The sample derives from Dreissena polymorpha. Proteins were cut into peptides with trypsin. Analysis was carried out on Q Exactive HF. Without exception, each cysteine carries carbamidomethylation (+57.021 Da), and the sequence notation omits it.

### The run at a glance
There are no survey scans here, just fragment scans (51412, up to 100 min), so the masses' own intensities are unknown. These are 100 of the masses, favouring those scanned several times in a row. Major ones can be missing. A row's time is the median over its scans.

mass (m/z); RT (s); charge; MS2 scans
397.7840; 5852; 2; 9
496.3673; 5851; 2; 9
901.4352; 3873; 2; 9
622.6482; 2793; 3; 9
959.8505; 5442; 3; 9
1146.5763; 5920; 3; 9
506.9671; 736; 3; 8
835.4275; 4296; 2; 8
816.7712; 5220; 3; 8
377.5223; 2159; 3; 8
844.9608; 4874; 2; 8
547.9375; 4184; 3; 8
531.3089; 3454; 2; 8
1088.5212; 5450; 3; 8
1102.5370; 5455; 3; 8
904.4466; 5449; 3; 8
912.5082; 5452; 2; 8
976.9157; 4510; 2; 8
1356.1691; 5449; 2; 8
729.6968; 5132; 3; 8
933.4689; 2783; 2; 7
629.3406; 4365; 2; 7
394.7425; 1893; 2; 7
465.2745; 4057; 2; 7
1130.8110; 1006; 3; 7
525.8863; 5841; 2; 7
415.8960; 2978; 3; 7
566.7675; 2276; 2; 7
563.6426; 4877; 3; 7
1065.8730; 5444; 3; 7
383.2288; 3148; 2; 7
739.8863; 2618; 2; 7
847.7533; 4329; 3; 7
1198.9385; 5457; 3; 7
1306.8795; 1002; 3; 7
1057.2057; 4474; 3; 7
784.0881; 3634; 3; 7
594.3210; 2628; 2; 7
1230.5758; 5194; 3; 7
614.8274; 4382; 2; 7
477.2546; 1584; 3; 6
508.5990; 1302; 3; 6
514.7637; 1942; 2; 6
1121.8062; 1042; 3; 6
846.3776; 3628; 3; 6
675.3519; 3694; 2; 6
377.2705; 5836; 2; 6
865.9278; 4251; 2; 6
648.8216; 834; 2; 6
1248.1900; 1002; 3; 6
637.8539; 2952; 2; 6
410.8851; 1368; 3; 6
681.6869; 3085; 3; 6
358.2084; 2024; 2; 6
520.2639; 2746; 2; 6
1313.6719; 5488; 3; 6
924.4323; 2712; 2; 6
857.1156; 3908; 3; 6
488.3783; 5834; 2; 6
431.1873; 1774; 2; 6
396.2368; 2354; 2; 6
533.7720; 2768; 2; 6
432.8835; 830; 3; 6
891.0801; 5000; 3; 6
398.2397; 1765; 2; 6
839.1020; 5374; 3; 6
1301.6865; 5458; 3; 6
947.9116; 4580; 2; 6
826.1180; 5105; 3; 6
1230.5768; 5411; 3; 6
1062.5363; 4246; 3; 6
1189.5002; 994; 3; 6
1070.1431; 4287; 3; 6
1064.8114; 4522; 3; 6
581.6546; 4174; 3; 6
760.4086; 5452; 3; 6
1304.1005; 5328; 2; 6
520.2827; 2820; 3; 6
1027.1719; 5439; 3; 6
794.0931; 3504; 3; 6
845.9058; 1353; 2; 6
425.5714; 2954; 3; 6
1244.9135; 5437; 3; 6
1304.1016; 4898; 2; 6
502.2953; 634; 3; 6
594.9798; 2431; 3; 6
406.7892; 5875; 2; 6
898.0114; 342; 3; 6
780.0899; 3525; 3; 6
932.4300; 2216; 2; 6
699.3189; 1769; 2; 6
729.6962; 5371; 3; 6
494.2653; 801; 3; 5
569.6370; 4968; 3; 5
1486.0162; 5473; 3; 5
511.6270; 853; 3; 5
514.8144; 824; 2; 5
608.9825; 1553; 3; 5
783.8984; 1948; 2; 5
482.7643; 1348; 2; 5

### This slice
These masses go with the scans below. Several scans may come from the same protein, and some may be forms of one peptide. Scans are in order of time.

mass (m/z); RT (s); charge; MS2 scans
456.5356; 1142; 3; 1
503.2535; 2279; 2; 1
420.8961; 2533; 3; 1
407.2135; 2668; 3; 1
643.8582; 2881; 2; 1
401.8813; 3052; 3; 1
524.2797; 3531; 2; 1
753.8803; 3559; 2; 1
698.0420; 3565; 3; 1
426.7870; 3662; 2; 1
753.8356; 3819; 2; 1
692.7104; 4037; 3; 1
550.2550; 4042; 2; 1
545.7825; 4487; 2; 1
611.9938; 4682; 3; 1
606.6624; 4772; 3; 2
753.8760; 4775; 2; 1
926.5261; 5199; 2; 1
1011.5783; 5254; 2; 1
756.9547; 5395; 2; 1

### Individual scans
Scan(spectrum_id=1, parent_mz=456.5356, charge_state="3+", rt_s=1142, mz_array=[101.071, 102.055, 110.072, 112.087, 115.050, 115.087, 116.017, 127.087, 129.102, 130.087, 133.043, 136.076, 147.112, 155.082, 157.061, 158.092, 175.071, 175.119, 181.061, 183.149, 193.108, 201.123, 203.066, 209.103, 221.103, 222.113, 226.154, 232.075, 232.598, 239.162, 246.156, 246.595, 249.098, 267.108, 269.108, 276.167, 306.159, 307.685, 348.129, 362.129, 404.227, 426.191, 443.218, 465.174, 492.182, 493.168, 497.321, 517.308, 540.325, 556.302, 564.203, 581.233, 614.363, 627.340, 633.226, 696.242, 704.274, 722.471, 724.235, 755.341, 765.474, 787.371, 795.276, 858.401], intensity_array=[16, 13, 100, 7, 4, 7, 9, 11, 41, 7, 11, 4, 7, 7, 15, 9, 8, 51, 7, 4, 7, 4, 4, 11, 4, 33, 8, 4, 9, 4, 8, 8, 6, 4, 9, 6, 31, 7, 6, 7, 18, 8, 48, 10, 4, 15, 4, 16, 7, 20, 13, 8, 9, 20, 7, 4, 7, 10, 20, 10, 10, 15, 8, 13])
Best candidate: QDEHACALHMR [99%]
Source protein: Fibrinogen C-terminal domain-containing protein (DPMN_067195, A0A9D4BSM4)
Fragment annotation: a1+ (101.071), imm E (102.055), imm H (110.072), imm R-NH3 (112.087), imm C(cam) (133.043), y1-NH3+ (158.092), y1+ (175.119), int. HA (209.103), y3++ (222.113), int. AC (232.075), b4-H2O++ (246.595), int. EH-H2O (249.098), int. EH (267.108), int. HM (269.108), y2+ (306.159), b6-H2O++ (362.129), y3-NH3+ (426.191), y3+ (443.218), b4-H2O+ (492.182), b4-NH3+ (493.168), y4+ (556.302), b5-NH3+ (564.203), b5+ (581.233), y5+ (627.340), b6-NH3+ (724.235), y6+ (787.371), b7-NH3+ (795.276), y7+ (858.401)

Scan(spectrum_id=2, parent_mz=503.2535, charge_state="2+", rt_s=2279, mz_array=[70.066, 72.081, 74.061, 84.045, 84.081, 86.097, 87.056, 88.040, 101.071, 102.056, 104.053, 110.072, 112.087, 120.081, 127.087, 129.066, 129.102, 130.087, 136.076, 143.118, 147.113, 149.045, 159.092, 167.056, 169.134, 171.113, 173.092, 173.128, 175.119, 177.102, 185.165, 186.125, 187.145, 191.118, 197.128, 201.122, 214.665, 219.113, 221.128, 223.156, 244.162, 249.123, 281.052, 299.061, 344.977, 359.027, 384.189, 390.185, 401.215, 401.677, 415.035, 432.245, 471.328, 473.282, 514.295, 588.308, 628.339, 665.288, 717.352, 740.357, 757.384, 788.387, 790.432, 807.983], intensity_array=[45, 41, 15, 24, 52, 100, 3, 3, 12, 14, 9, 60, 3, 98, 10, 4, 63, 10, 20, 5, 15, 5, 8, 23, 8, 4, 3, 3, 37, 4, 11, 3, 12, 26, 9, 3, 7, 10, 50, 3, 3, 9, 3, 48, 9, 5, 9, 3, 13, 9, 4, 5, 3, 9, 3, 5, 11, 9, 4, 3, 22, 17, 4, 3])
Best candidate: TFENLPER [99%]
Source protein: Uncharacterized protein (DPMN_074973, A0A9D3YJI1)
Fragment annotation: imm P (70.066), a1+ (74.061), imm E-H2O (84.045), imm L/I (86.097), imm N (87.056), imm E (102.056), imm R-NH3 (112.087), imm F (120.081), y1+ (175.119), a2+ (221.128), b2+ (249.123), y3-NH3+ (384.189), y3+ (401.215), y4+ (514.295), y5+ (628.339), y6-NH3+ (740.357), y6+ (757.384)

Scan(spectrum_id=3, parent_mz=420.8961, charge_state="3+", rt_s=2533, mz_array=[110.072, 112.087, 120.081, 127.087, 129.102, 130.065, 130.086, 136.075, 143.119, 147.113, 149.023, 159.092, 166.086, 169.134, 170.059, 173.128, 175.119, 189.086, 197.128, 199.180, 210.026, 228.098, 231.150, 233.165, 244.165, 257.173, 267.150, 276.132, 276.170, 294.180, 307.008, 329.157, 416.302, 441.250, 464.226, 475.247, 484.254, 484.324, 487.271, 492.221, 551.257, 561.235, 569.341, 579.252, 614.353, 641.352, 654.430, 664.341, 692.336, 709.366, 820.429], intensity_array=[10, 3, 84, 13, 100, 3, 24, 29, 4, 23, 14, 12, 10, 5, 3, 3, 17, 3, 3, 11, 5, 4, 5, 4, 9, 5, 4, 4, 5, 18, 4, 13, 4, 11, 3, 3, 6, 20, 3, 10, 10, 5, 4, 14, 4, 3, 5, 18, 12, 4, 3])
Best candidate: GRDYSLKFFK [99%]
Source protein: Fibrinogen C-terminal domain-containing protein (DPMN_067195, A0A9D4BSM4)
Fragment annotation: imm R-NH3 (112.087), imm F (120.081), y1-H2O+ (129.102), y1-NH3+ (130.086), imm Y (136.075), y1+ (147.113), y2-H2O+ (276.170), y2+ (294.180), b3+ (329.157), y3+ (441.250), a4+ (464.226), b8-H2O++ (475.247), b8++ (484.254), b4+ (492.221), a5+ (551.257), y4+ (569.341), b5+ (579.252), a6+ (664.341), b6+ (692.336), b7+ (820.429)

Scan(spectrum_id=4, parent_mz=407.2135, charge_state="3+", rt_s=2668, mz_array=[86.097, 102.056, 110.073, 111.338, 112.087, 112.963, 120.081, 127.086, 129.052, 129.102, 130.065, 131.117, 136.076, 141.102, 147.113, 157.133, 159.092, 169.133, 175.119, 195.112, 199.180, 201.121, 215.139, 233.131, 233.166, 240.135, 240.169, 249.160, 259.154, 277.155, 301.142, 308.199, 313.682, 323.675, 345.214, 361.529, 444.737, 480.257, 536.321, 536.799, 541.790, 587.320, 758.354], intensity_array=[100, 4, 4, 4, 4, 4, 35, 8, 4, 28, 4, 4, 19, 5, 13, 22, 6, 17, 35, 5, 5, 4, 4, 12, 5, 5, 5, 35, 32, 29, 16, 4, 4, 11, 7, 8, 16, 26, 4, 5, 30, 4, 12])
Best candidate: M(ox)LAIEEWRR [99%]
Source protein: Complex I-B14.7 (DPMN_040084, A0A9D4CUL2)
Fragment annotation: imm L/I (86.097), imm E (102.056), imm R-NH3 (112.087), imm W (159.092), y1+ (175.119), a2+ (233.131), y3++ (259.154), y4++ (323.675), y6++ (444.737), y7++ (480.257), y8++ (536.799), y5-NH3+ (758.354)

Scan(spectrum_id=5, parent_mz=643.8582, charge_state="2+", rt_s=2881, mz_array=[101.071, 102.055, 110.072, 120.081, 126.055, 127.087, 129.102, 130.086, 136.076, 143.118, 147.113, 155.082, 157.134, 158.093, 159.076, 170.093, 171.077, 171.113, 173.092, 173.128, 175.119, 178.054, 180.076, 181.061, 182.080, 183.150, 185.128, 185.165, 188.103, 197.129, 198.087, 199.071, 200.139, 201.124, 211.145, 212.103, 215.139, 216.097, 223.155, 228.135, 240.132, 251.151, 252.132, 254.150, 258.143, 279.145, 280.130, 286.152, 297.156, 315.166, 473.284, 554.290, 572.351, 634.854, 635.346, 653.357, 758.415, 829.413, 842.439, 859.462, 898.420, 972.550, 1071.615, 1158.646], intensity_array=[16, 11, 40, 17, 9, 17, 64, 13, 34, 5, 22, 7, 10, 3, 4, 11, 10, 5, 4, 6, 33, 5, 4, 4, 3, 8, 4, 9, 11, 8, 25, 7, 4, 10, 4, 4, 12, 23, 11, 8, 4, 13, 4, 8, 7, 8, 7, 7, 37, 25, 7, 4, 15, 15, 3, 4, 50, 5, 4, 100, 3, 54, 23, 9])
Best candidate: QSVITGEVNIAR [99%]
Source protein: Aminoacyl tRNA synthase complex-interacting multifunctional protein 2 (DPMN_160499, A0A9D4ERC1)
Fragment annotation: a1+ (101.071), imm E (102.055), int. IA-CO (157.134), y1-NH3+ (158.093), int. TG (159.076), y1+ (175.119), int. IA (185.128), a2+ (188.103), int. IT-H2O (197.129), b2-H2O+ (198.087), b2-NH3+ (199.071), int. NI-CO (200.139), int. IT (215.139), b2+ (216.097), int. NI (228.135), b3-H2O+ (297.156), b3+ (315.166), y4+ (473.284), y5+ (572.351), precursor-H2O++ (634.854), precursor-NH3++ (635.346), y7+ (758.415), y8-NH3+ (842.439), y8+ (859.462), y9+ (972.550), y10+ (1071.615), y11+ (1158.646)

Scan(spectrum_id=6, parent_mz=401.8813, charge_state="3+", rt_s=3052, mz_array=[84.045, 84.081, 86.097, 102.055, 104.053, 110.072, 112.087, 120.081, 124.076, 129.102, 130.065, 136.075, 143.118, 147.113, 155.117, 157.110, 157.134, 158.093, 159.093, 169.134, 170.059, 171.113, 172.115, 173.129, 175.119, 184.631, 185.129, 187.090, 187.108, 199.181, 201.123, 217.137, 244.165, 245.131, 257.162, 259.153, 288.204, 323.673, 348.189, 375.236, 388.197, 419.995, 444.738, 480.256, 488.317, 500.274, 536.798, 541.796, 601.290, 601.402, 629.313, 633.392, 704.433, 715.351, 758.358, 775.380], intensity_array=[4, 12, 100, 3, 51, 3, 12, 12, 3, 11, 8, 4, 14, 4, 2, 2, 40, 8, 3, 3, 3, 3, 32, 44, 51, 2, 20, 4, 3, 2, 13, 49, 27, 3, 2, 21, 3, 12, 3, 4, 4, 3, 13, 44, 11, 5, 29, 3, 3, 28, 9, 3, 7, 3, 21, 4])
Against scan 4, this peptide measures about 16.00 Da lighter. Shared peaks include scan 4's y1+, y3++, y4++, y6++, y7++ and y8++.
Best candidate: MLAIEEWRR [99%]
Source protein: Complex I-B14.7 (DPMN_040084, A0A9D4CUL2)
Fragment annotation: imm E-H2O (84.045), imm L/I (86.097), imm E (102.055), imm M (104.053), imm R-NH3 (112.087), y1-H2O+ (157.110), int. LA-CO (157.134), y1-NH3+ (158.093), imm W (159.093), y1+ (175.119), int. LA (185.129), a2+ (217.137), b2+ (245.131), y3++ (259.153), y4++ (323.673), y5++ (388.197), y6++ (444.738), y7++ (480.256), y3-NH3+ (500.274), y8++ (536.798), y4-NH3+ (629.313), y5-NH3+ (758.358), y5+ (775.380)

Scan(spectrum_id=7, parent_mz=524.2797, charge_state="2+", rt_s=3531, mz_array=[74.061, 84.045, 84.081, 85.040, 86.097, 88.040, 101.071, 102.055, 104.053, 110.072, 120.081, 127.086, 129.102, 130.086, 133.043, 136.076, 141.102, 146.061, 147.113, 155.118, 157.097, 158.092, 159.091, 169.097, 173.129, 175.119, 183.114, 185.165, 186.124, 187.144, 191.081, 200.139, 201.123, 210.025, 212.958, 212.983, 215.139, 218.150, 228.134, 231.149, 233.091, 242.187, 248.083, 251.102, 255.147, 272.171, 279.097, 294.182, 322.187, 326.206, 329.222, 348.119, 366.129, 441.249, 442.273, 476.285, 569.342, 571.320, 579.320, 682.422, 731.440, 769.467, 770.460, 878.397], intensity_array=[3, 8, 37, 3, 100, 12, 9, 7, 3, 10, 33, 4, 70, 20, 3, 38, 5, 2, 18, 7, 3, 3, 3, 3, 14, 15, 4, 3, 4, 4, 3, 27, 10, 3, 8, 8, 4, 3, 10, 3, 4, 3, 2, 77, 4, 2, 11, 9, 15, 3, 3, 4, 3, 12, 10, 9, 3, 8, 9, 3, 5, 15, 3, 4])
Compared with scan 3, this peptide measures about 213.12 Da lighter. The peaks in common include scan 3's y1+, y2+, y3+ and y4+. Moved by the same mass: scan 3's b4+ to 279.097 (b2+ here), b5+ to 366.129 (b3+ here).
Best candidate: DYSLKFFK [99%]
Source protein: Fibrinogen C-terminal domain-containing protein (DPMN_067195, A0A9D4BSM4)
Fragment annotation: imm K-NH3 (84.081), imm L/I (86.097), a1+ (88.040), imm F (120.081), y1-H2O+ (129.102), y1-NH3+ (130.086), imm Y (136.076), y1+ (147.113), int. SL-CO (173.129), int. SL-H2O (183.114), int. SL (201.123), int. LK (242.187), a2+ (251.102), b2+ (279.097), y2+ (294.182), b3-H2O+ (348.119), b3+ (366.129), y3+ (441.249), int. SLKF (476.285), y4+ (569.342), y5+ (682.422), y6+ (769.467)

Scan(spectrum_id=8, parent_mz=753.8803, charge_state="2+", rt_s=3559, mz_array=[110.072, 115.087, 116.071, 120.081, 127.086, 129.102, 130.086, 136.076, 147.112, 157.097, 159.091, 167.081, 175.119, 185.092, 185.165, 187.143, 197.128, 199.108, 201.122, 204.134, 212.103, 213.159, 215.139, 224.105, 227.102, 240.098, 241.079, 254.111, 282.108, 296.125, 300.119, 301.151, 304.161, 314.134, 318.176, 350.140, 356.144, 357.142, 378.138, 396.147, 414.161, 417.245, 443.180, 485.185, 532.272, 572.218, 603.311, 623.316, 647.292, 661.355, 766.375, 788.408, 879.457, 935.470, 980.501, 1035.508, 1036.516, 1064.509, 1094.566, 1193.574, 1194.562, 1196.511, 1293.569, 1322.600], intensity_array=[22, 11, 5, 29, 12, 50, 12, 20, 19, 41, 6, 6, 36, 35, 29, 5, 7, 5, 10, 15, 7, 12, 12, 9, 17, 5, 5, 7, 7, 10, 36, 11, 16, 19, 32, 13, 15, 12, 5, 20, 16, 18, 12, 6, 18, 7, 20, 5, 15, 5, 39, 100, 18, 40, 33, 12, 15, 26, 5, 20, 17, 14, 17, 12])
Best candidate: GGPSDLTLYADVNGK [90%]
Source protein: Translocon-associated protein subunit delta (DPMN_004582, A0A9D4MRZ3)
Fragment annotation: y1-H2O+ (129.102), y1-NH3+ (130.086), imm Y (136.076), y1+ (147.112), y2+ (204.134), b3+ (212.103), int. PSD-H2O (282.108), int. PSD (300.119), y3-NH3+ (301.151), y3+ (318.176), int. GPSD (357.142), b5-H2O+ (396.147), b5+ (414.161), y4+ (417.245), y5+ (532.272), y6+ (603.311), y7+ (766.375), y8+ (879.457), y9+ (980.501)
Another precursor seems to contribute: SPEEEFPSGMLQR, charge 2, m/z 753.85; its peaks: y1+ (175.119), b2+ (185.092), b3+ (314.134), b5+ (572.218), y7+ (788.408), y8+ (935.470), y11+ (1322.600)

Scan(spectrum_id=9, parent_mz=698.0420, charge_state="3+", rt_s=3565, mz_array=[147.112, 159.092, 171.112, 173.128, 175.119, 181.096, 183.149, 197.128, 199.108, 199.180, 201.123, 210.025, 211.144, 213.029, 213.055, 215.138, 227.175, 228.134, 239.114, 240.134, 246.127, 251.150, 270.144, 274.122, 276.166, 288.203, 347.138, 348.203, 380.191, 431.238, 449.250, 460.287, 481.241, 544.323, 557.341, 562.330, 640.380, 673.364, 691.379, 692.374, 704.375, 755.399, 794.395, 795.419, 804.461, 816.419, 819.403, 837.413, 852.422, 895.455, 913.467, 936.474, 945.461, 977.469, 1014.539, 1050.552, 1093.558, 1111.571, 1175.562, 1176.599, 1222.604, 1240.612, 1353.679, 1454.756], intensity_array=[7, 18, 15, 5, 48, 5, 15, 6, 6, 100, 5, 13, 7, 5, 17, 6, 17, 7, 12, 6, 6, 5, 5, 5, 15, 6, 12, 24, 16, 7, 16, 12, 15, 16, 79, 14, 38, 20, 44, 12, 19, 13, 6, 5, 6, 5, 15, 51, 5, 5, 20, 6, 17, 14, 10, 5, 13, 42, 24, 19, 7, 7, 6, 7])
Best candidate: LIPLHTLEPTGTDM(ox)PTALR [98%]
Source protein: Uncharacterized protein (DPMN_034444, A0A9D4M7J5)
Fragment annotation: y1+ (175.119), a2+ (199.180), b2+ (227.175), int. PTA (270.144), y2+ (288.203), int. PLH (348.203), int. PLHT (449.250), y4+ (460.287), int. HTLE (481.241), y5+ (557.341), int. PLHTL (562.330), y6-CH4SO+ (640.380), int. PLHTLE (691.379), y6+ (704.375), y7-CH4SO+ (755.399), y7+ (819.403), y9-CH4SO+ (913.467), y9+ (977.469), y11-CH4SO+ (1111.571), y11+ (1175.562), y12-CH4SO+ (1240.612), y14-CH4SO+ (1454.756)

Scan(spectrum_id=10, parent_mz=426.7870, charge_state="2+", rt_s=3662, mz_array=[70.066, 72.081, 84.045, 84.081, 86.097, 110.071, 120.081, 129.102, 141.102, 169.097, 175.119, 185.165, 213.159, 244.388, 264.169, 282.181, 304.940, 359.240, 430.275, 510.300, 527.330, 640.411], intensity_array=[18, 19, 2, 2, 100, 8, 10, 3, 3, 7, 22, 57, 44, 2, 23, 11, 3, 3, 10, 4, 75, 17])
Best candidate: LVIPALAR [99%]
Source protein: Uncharacterized protein (DPMN_055453, A0A9D4CRF1)
Fragment annotation: imm P (70.066), imm V (72.081), imm L/I (86.097), int. PA-CO (141.102), int. PA (169.097), y1+ (175.119), a2+ (185.165), b2+ (213.159), y5++ (264.169), int. IPA (282.181), y3+ (359.240), y4+ (430.275), y5-NH3+ (510.300), y5+ (527.330), y6+ (640.411)

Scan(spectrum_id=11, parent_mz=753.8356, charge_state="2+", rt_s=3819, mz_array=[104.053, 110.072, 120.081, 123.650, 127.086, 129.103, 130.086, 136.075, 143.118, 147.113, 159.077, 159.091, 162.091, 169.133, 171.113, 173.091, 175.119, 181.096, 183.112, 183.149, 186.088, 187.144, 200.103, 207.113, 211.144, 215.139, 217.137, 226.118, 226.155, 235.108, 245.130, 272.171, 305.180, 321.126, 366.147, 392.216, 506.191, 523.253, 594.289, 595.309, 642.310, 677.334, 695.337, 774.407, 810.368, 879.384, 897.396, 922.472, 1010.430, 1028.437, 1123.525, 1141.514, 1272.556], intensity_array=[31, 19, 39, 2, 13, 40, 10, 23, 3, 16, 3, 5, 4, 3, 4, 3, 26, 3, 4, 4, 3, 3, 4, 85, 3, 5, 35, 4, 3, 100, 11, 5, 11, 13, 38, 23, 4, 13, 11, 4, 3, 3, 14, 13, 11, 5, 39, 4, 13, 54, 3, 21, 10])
Best candidate: SFMIMSDTAMSGTK [99%]
Source protein: Cytochrome c oxidase subunit 2 (COX2, A0A1P8NLX1)
Fragment annotation: imm M (104.053), imm F (120.081), y1-H2O+ (129.103), y1-NH3+ (130.086), y1+ (147.113), int. GT (159.077), int. TA (173.091), a2+ (207.113), int. MI-CO (217.137), b2+ (235.108), int. MI (245.130), y3+ (305.180), b3+ (366.147), y4+ (392.216), y5+ (523.253), y6+ (594.289), y7-H2O+ (677.334), y7+ (695.337), y8+ (810.368), y9-H2O+ (879.384), y9+ (897.396), y10-H2O+ (1010.430), y10+ (1028.437), y11-H2O+ (1123.525), y11+ (1141.514), y12+ (1272.556)

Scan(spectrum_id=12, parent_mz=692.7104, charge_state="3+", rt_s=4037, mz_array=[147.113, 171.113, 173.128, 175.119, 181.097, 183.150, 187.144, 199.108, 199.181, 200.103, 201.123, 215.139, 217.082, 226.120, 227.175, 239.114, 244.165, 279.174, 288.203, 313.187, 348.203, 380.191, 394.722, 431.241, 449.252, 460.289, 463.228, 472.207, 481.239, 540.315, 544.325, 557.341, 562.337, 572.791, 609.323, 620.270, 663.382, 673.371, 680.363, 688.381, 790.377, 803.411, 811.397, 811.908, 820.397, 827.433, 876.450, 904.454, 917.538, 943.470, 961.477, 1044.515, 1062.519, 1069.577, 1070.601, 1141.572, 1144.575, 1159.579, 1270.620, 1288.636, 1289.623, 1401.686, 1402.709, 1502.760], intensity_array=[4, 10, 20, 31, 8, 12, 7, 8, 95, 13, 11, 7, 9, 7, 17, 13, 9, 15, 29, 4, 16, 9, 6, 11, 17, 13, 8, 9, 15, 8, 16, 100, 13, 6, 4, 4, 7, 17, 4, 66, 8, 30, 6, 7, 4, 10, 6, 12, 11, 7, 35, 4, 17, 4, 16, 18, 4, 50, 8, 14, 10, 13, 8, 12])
Relative to scan 9, the neutral mass is about 15.99 Da lighter. Recurring here: scan 9's b2+, y1+, y2+, y4+ and y5+. Moved by the same mass: that scan's y6+ to 688.381, y7+ to 803.411, y9+ to 961.477, y11+ to 1159.579.
Best candidate: LIPLHTLEPTGTDMPTALR [99%]
Source protein: Uncharacterized protein (DPMN_034444, A0A9D4M7J5)
Fragment annotation: int. PT-CO (171.113), y1+ (175.119), int. PT-H2O (181.097), int. TL-CO (187.144), int. PT (199.108), a2+ (199.181), int. TL (215.139), int. TD (217.082), b2+ (227.175), int. HT (239.114), y5++ (279.174), y2+ (288.203), int. PLH (348.203), int. PLHT (449.252), y4+ (460.289), int. PTGTD (472.207), y9++ (481.239), y5-NH3+ (540.315), y5+ (557.341), int. PLHTL (562.337), y6+ (688.381), y7+ (803.411), y15-H2O++ (811.397), y15++ (820.397), y8+ (904.454), b8+ (917.538), y9-H2O+ (943.470), y9+ (961.477), y10-H2O+ (1044.515), y10+ (1062.519), y11-H2O+ (1141.572), y11+ (1159.579), y12-H2O+ (1270.620), y12+ (1288.636), y13+ (1401.686), y14+ (1502.760)

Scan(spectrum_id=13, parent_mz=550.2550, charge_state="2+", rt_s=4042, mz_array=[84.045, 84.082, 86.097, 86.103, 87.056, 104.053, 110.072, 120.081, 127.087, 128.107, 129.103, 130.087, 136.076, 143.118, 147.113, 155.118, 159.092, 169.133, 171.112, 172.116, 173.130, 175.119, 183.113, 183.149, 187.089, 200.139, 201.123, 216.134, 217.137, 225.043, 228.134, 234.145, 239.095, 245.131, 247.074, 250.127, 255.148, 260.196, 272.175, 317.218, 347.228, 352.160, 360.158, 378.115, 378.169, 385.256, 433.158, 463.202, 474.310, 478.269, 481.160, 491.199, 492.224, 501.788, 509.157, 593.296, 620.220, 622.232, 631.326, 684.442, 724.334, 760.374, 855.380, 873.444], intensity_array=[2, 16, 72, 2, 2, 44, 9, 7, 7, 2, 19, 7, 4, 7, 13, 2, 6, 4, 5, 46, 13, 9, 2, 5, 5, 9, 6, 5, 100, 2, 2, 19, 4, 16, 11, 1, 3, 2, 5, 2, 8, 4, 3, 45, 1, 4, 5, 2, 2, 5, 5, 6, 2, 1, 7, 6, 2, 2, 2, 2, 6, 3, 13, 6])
Best candidate: MIMMDMISK [99%]
Source protein: Cytochrome c oxidase subunit 2 (COX2, A0A1P8NLX1)
Fragment annotation: imm K-NH3 (84.082), imm L/I (86.097), imm M (104.053), y1-H2O+ (129.103), y1-NH3+ (130.087), y1+ (147.113), int. IS-CO (173.130), int. IS-H2O (183.113), int. IS (201.123), y2-H2O+ (216.134), a2+ (217.137), y2+ (234.145), b2+ (245.131), int. MD (247.074), y3+ (347.228), int. DMI (360.158), int. MMD (378.115), y4+ (478.269), int. IMMD (491.199), int. MMDM (509.157), y5+ (593.296), b5+ (622.232), y6+ (724.334), y7+ (855.380)

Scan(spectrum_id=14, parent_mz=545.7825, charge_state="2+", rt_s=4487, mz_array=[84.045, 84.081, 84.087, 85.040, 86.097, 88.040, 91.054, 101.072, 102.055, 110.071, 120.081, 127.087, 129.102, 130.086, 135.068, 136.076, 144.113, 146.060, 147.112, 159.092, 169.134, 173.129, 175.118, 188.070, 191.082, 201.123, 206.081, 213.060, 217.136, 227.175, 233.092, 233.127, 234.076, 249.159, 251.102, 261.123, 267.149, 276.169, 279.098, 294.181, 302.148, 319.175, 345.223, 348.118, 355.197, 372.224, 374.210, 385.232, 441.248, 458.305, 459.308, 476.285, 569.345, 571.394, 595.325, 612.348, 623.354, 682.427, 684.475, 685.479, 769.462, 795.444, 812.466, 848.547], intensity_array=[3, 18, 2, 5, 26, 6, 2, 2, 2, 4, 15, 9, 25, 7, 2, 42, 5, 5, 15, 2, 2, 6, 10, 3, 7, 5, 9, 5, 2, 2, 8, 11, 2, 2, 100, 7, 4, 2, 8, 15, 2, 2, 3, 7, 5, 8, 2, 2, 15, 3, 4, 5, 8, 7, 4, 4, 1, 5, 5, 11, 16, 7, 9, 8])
Compared with scan 7, this peptide measures about 43.01 Da heavier. Shared peaks include scan 7's b2+, y1+, y2+ and y3+. Shifted by that mass: scan 7's y4+ to 612.348, y6+ to 812.466.
Best candidate: DYSLK(carb)FFK [85%]
Source protein: Fibrinogen C-terminal domain-containing protein (DPMN_067195, A0A9D4BSM4)
Fragment annotation: imm K-NH3 (84.081), imm L/I (86.097), a1+ (88.040), imm F (120.081), y1-H2O+ (129.102), y1-NH3+ (130.086), imm Y (136.076), y1+ (147.112), int. SL-CO (173.129), int. SL (201.123), a2+ (251.102), y2-H2O+ (276.169), b2+ (279.098), y2+ (294.181), int. K(carb)F (319.175), b3-H2O+ (348.118), int. SLK(carb) (372.224), y3+ (441.248), y4-NH3+ (595.325), y4+ (612.348), y6-NH3+ (795.444), y6+ (812.466)

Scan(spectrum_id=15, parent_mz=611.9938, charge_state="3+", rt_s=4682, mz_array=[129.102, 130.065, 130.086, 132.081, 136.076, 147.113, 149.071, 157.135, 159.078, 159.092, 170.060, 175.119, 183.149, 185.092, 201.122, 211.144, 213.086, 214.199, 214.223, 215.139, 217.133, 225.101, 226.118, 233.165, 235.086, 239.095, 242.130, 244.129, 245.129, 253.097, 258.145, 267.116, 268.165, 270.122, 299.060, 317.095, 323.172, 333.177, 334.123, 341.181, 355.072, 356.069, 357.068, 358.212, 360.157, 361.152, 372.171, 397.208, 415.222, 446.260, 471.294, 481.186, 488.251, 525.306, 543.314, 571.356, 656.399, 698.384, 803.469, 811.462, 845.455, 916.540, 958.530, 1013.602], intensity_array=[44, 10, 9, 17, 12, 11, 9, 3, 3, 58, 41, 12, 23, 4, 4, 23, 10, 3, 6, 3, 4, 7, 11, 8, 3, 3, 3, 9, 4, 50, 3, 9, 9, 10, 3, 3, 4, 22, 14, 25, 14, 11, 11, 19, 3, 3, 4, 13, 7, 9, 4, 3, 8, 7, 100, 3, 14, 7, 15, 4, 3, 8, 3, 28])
Best candidate: WM(ox)FPDKPLFIPLGEK [99%]
Source protein: Cytochrome c oxidase subunit 2 (COX2, A0A1P8NLX1)
Fragment annotation: y1-H2O+ (129.102), y1-NH3+ (130.086), y1+ (147.113), imm W (159.092), y2-H2O+ (258.145), int. PLG (268.165), b2-CH4SO+ (270.122), y3+ (333.177), b2+ (334.123), int. PDK (341.181), int. PLF (358.212), int. FPD (360.157), int. PLGE (397.208), y4+ (446.260), int. PLFI (471.294), b3+ (481.186), int. FPDK (488.251), y5-H2O+ (525.306), y5+ (543.314), y10++ (571.356), y6+ (656.399), int. PDKPLF (698.384), y7+ (803.469), y8+ (916.540), y9+ (1013.602)

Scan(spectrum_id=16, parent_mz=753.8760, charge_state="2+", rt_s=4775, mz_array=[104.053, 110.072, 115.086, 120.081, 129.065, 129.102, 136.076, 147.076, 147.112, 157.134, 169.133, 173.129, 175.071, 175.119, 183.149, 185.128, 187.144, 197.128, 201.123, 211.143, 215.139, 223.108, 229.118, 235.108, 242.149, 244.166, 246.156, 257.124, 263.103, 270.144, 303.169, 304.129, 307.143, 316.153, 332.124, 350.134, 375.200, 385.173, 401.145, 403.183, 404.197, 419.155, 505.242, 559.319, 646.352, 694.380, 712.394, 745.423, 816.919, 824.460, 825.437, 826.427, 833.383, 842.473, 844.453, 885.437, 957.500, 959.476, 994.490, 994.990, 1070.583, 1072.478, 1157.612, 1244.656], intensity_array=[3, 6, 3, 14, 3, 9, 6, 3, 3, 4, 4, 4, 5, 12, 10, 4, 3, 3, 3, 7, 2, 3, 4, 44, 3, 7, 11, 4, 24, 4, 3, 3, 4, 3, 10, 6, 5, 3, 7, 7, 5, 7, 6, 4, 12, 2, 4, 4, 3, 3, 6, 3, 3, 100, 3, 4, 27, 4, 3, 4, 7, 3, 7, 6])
Best candidate: DFSSLDPVSALEAR [99%]
Source protein: Aminoacyl tRNA synthase complex-interacting multifunctional protein 2 (DPMN_160499, A0A9D4ERC1)
Fragment annotation: imm F (120.081), int. SS-CO (147.076), int. AL-CO (157.134), int. PV-CO (169.133), int. SL-CO (173.129), int. SS (175.071), y1+ (175.119), int. AL (185.128), int. PV (197.128), int. SL (201.123), int. LD (229.118), a2+ (235.108), y2+ (246.156), b2+ (263.103), int. SLD (316.153), b3-H2O+ (332.124), b3+ (350.134), y3+ (375.200), int. SSLD (403.183), b4-H2O+ (419.155), y5+ (559.319), y6+ (646.352), y7+ (745.423), y8-H2O+ (824.460), y8+ (842.473), y9+ (957.500), y10+ (1070.583), y11+ (1157.612), y12+ (1244.656)

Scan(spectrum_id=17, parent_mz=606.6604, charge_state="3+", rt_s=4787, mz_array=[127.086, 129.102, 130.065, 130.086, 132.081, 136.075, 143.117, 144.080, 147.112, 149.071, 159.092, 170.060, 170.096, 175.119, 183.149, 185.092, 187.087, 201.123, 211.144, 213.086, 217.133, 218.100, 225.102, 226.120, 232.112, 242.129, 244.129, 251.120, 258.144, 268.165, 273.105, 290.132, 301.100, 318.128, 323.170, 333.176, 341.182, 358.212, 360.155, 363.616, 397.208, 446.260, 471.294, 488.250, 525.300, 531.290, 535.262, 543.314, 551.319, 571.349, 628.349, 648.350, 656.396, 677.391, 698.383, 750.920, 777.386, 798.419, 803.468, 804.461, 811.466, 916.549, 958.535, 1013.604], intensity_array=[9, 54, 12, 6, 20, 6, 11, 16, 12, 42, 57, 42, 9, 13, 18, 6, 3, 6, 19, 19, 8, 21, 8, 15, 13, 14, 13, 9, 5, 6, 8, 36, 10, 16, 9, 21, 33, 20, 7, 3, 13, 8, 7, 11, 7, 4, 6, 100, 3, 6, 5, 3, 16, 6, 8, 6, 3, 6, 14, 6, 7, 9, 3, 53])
Against scan 15, this peptide measures about 16.00 Da lighter. Recurring here: scan 15's y3+, y4+, y5+, y6+, y7+, y8+, y9+ and y10++. Moved by the same mass: scan 15's b2+ to 318.128.
Best candidate: WMFPDKPLFIPLGEK [99%]
Source protein: Cytochrome c oxidase subunit 2 (COX2, A0A1P8NLX1)
Fragment annotation: y1-H2O+ (129.102), y1-NH3+ (130.086), y1+ (147.112), imm W (159.092), y2-H2O+ (258.144), int. PLG (268.165), a2+ (290.132), b2+ (318.128), y3+ (333.176), int. PDK (341.182), int. PLF (358.212), int. FPD (360.155), int. PLGE (397.208), y4+ (446.260), int. PLFI (471.294), int. FPDK (488.250), y5-H2O+ (525.300), y5+ (543.314), int. PDKPL (551.319), y10++ (571.349), y6+ (656.396), y12++ (677.391), int. PDKPLF (698.383), y13++ (750.920), y7+ (803.468), y8+ (916.549), y9+ (1013.604)

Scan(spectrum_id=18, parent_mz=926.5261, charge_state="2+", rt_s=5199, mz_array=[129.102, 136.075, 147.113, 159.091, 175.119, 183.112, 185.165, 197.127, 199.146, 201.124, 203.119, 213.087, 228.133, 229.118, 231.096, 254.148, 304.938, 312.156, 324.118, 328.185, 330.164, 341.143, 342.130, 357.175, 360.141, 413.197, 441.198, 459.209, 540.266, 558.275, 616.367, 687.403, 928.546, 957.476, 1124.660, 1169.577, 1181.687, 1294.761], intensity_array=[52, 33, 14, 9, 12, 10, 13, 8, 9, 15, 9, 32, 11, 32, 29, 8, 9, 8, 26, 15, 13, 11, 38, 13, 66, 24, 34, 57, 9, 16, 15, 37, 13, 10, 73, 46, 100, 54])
Best candidate: ETEVVLGPVIQAGLDALK [99%]
Source protein: Uncharacterized protein (DPMN_034444, A0A9D4M7J5)
Fragment annotation: y1-H2O+ (129.102), y1+ (147.113), int. PV (197.127), int. VV (199.146), int. EV-CO (201.124), b2-H2O+ (213.087), int. EV (229.118), b2+ (231.096), int. GPV (254.148), int. TEV-H2O (312.156), int. EVV (328.185), int. TEV (330.164), b3-H2O+ (342.130), int. AGLD (357.175), b3+ (360.141), b4-H2O+ (441.198), b4+ (459.209), b5-H2O+ (540.266), b5+ (558.275), y6+ (616.367), y7+ (687.403), y9+ (928.546), y11+ (1124.660), y12+ (1181.687), y13+ (1294.761)

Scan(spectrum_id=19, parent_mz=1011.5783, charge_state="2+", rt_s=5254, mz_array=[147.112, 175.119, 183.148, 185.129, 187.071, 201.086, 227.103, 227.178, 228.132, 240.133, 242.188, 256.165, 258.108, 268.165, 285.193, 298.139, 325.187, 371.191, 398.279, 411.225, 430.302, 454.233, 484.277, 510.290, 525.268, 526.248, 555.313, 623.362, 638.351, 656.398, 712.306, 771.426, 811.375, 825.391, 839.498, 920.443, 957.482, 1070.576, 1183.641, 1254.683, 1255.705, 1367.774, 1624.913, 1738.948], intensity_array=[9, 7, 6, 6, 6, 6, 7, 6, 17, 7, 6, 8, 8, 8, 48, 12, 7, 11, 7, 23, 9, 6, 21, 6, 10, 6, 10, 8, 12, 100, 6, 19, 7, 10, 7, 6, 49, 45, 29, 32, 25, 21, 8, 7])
Best candidate: LK(carb)IDAALAILGEDPEALVK [90%]
Source protein: Cytochrome c oxidase subunit 2 (COX2, A0A1P8NLX1)
Fragment annotation: y1+ (147.112), int. AL (185.129), int. DA (187.071), int. EA (201.086), int. PE (227.103), int. AAL (256.165), int. DAA (258.108), b2-NH3+ (268.165), b2+ (285.193), int. PEA (298.139), int. IDAA (371.191), b3+ (398.279), int. PEAL (411.225), y4+ (430.302), int. PEALV (510.290), b6-NH3+ (638.351), y6+ (656.398), y7+ (771.426), b8+ (839.498), y9+ (957.482), y10+ (1070.576), y11+ (1183.641), y12+ (1254.683), y13+ (1367.774)

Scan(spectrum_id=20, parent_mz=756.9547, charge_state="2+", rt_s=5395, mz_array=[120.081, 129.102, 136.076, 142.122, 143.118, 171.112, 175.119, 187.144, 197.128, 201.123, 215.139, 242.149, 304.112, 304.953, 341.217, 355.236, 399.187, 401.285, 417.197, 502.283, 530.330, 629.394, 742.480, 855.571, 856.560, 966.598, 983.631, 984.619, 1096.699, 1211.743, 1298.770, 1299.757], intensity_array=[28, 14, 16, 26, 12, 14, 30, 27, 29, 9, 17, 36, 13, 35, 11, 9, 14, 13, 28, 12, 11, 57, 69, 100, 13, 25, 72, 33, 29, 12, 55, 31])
Best candidate: LTSDLQLIVELLR [99%]
Source protein: HTH La-type RNA-binding domain-containing protein (DPMN_185403, A0A9D4I8P4)
Fragment annotation: y1+ (175.119), a2+ (187.144), b2-H2O+ (197.128), b2+ (215.139), int. LQ (242.149), int. TSD (304.112), int. LQL (355.236), b4-H2O+ (399.187), y3+ (401.285), b4+ (417.197), y4+ (530.330), y5+ (629.394), y6+ (742.480), y7+ (855.571), y8-NH3+ (966.598), y8+ (983.631), y9+ (1096.699), y10+ (1211.743), y11+ (1298.770)

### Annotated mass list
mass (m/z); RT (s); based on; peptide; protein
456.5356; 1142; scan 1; QDEHACALHMR; Fibrinogen C-terminal domain-containing protein (A0A9D4BSM4)
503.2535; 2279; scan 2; TFENLPER; Uncharacterized protein (A0A9D3YJI1)
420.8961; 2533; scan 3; GRDYSLKFFK; Fibrinogen C-terminal domain-containing protein (A0A9D4BSM4)
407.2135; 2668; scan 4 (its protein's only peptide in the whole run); M(ox)LAIEEWRR; Complex I-B14.7 (A0A9D4CUL2) (rests on one peptide)
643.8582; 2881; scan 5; QSVITGEVNIAR; Aminoacyl tRNA synthase complex-interacting multifunctional protein 2 (A0A9D4ERC1)
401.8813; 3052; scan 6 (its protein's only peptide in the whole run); MLAIEEWRR; Complex I-B14.7 (A0A9D4CUL2) (rests on one peptide)
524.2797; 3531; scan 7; DYSLKFFK; Fibrinogen C-terminal domain-containing protein (A0A9D4BSM4)
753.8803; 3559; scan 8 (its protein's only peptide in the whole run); GGPSDLTLYADVNGK; Translocon-associated protein subunit delta (A0A9D4MRZ3) (rests on one peptide)
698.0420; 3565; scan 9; LIPLHTLEPTGTDM(ox)PTALR; Uncharacterized protein (A0A9D4M7J5)
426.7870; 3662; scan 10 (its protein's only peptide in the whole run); LVIPALAR; Uncharacterized protein (A0A9D4CRF1) (rests on one peptide)
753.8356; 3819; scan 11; SFMIMSDTAMSGTK; COX2
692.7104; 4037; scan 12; LIPLHTLEPTGTDMPTALR; Uncharacterized protein (A0A9D4M7J5)
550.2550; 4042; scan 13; MIMMDMISK; COX2
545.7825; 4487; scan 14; DYSLK(carb)FFK; Fibrinogen C-terminal domain-containing protein (A0A9D4BSM4)
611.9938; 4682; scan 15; WM(ox)FPDKPLFIPLGEK; COX2
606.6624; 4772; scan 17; WMFPDKPLFIPLGEK; COX2
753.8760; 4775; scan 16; DFSSLDPVSALEAR; Aminoacyl tRNA synthase complex-interacting multifunctional protein 2 (A0A9D4ERC1)
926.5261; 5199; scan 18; ETEVVLGPVIQAGLDALK; Uncharacterized protein (A0A9D4M7J5)
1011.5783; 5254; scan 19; LK(carb)IDAALAILGEDPEALVK; COX2
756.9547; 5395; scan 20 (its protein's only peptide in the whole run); LTSDLQLIVELLR; HTH La-type RNA-binding domain-containing protein (A0A9D4I8P4) (rests on one peptide)

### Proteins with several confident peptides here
- Scans 1, 3, 7 and 14: 3 peptides of Fibrinogen C-terminal domain-containing protein (DPMN_067195, A0A9D4BSM4). These scans cover residues 55-65 and 106-115 of its 121 residues.
- Scans 5 and 16: 2 peptides of Aminoacyl tRNA synthase complex-interacting multifunctional protein 2 (DPMN_160499, A0A9D4ERC1). These scans cover residues 38-51 and 200-211 of its 317 residues.
- Scans 9, 12 and 18: 2 peptides of Uncharacterized protein (DPMN_034444, A0A9D4M7J5). These scans cover residues 78-95 and 415-433 of its 558 residues.
- Scans 11, 13, 15, 17 and 19: 4 peptides of Cytochrome c oxidase subunit 2 (COX2, A0A1P8NLX1). These scans cover residues 199-213, 285-293, 302-315 and 350-368 of its 440 residues.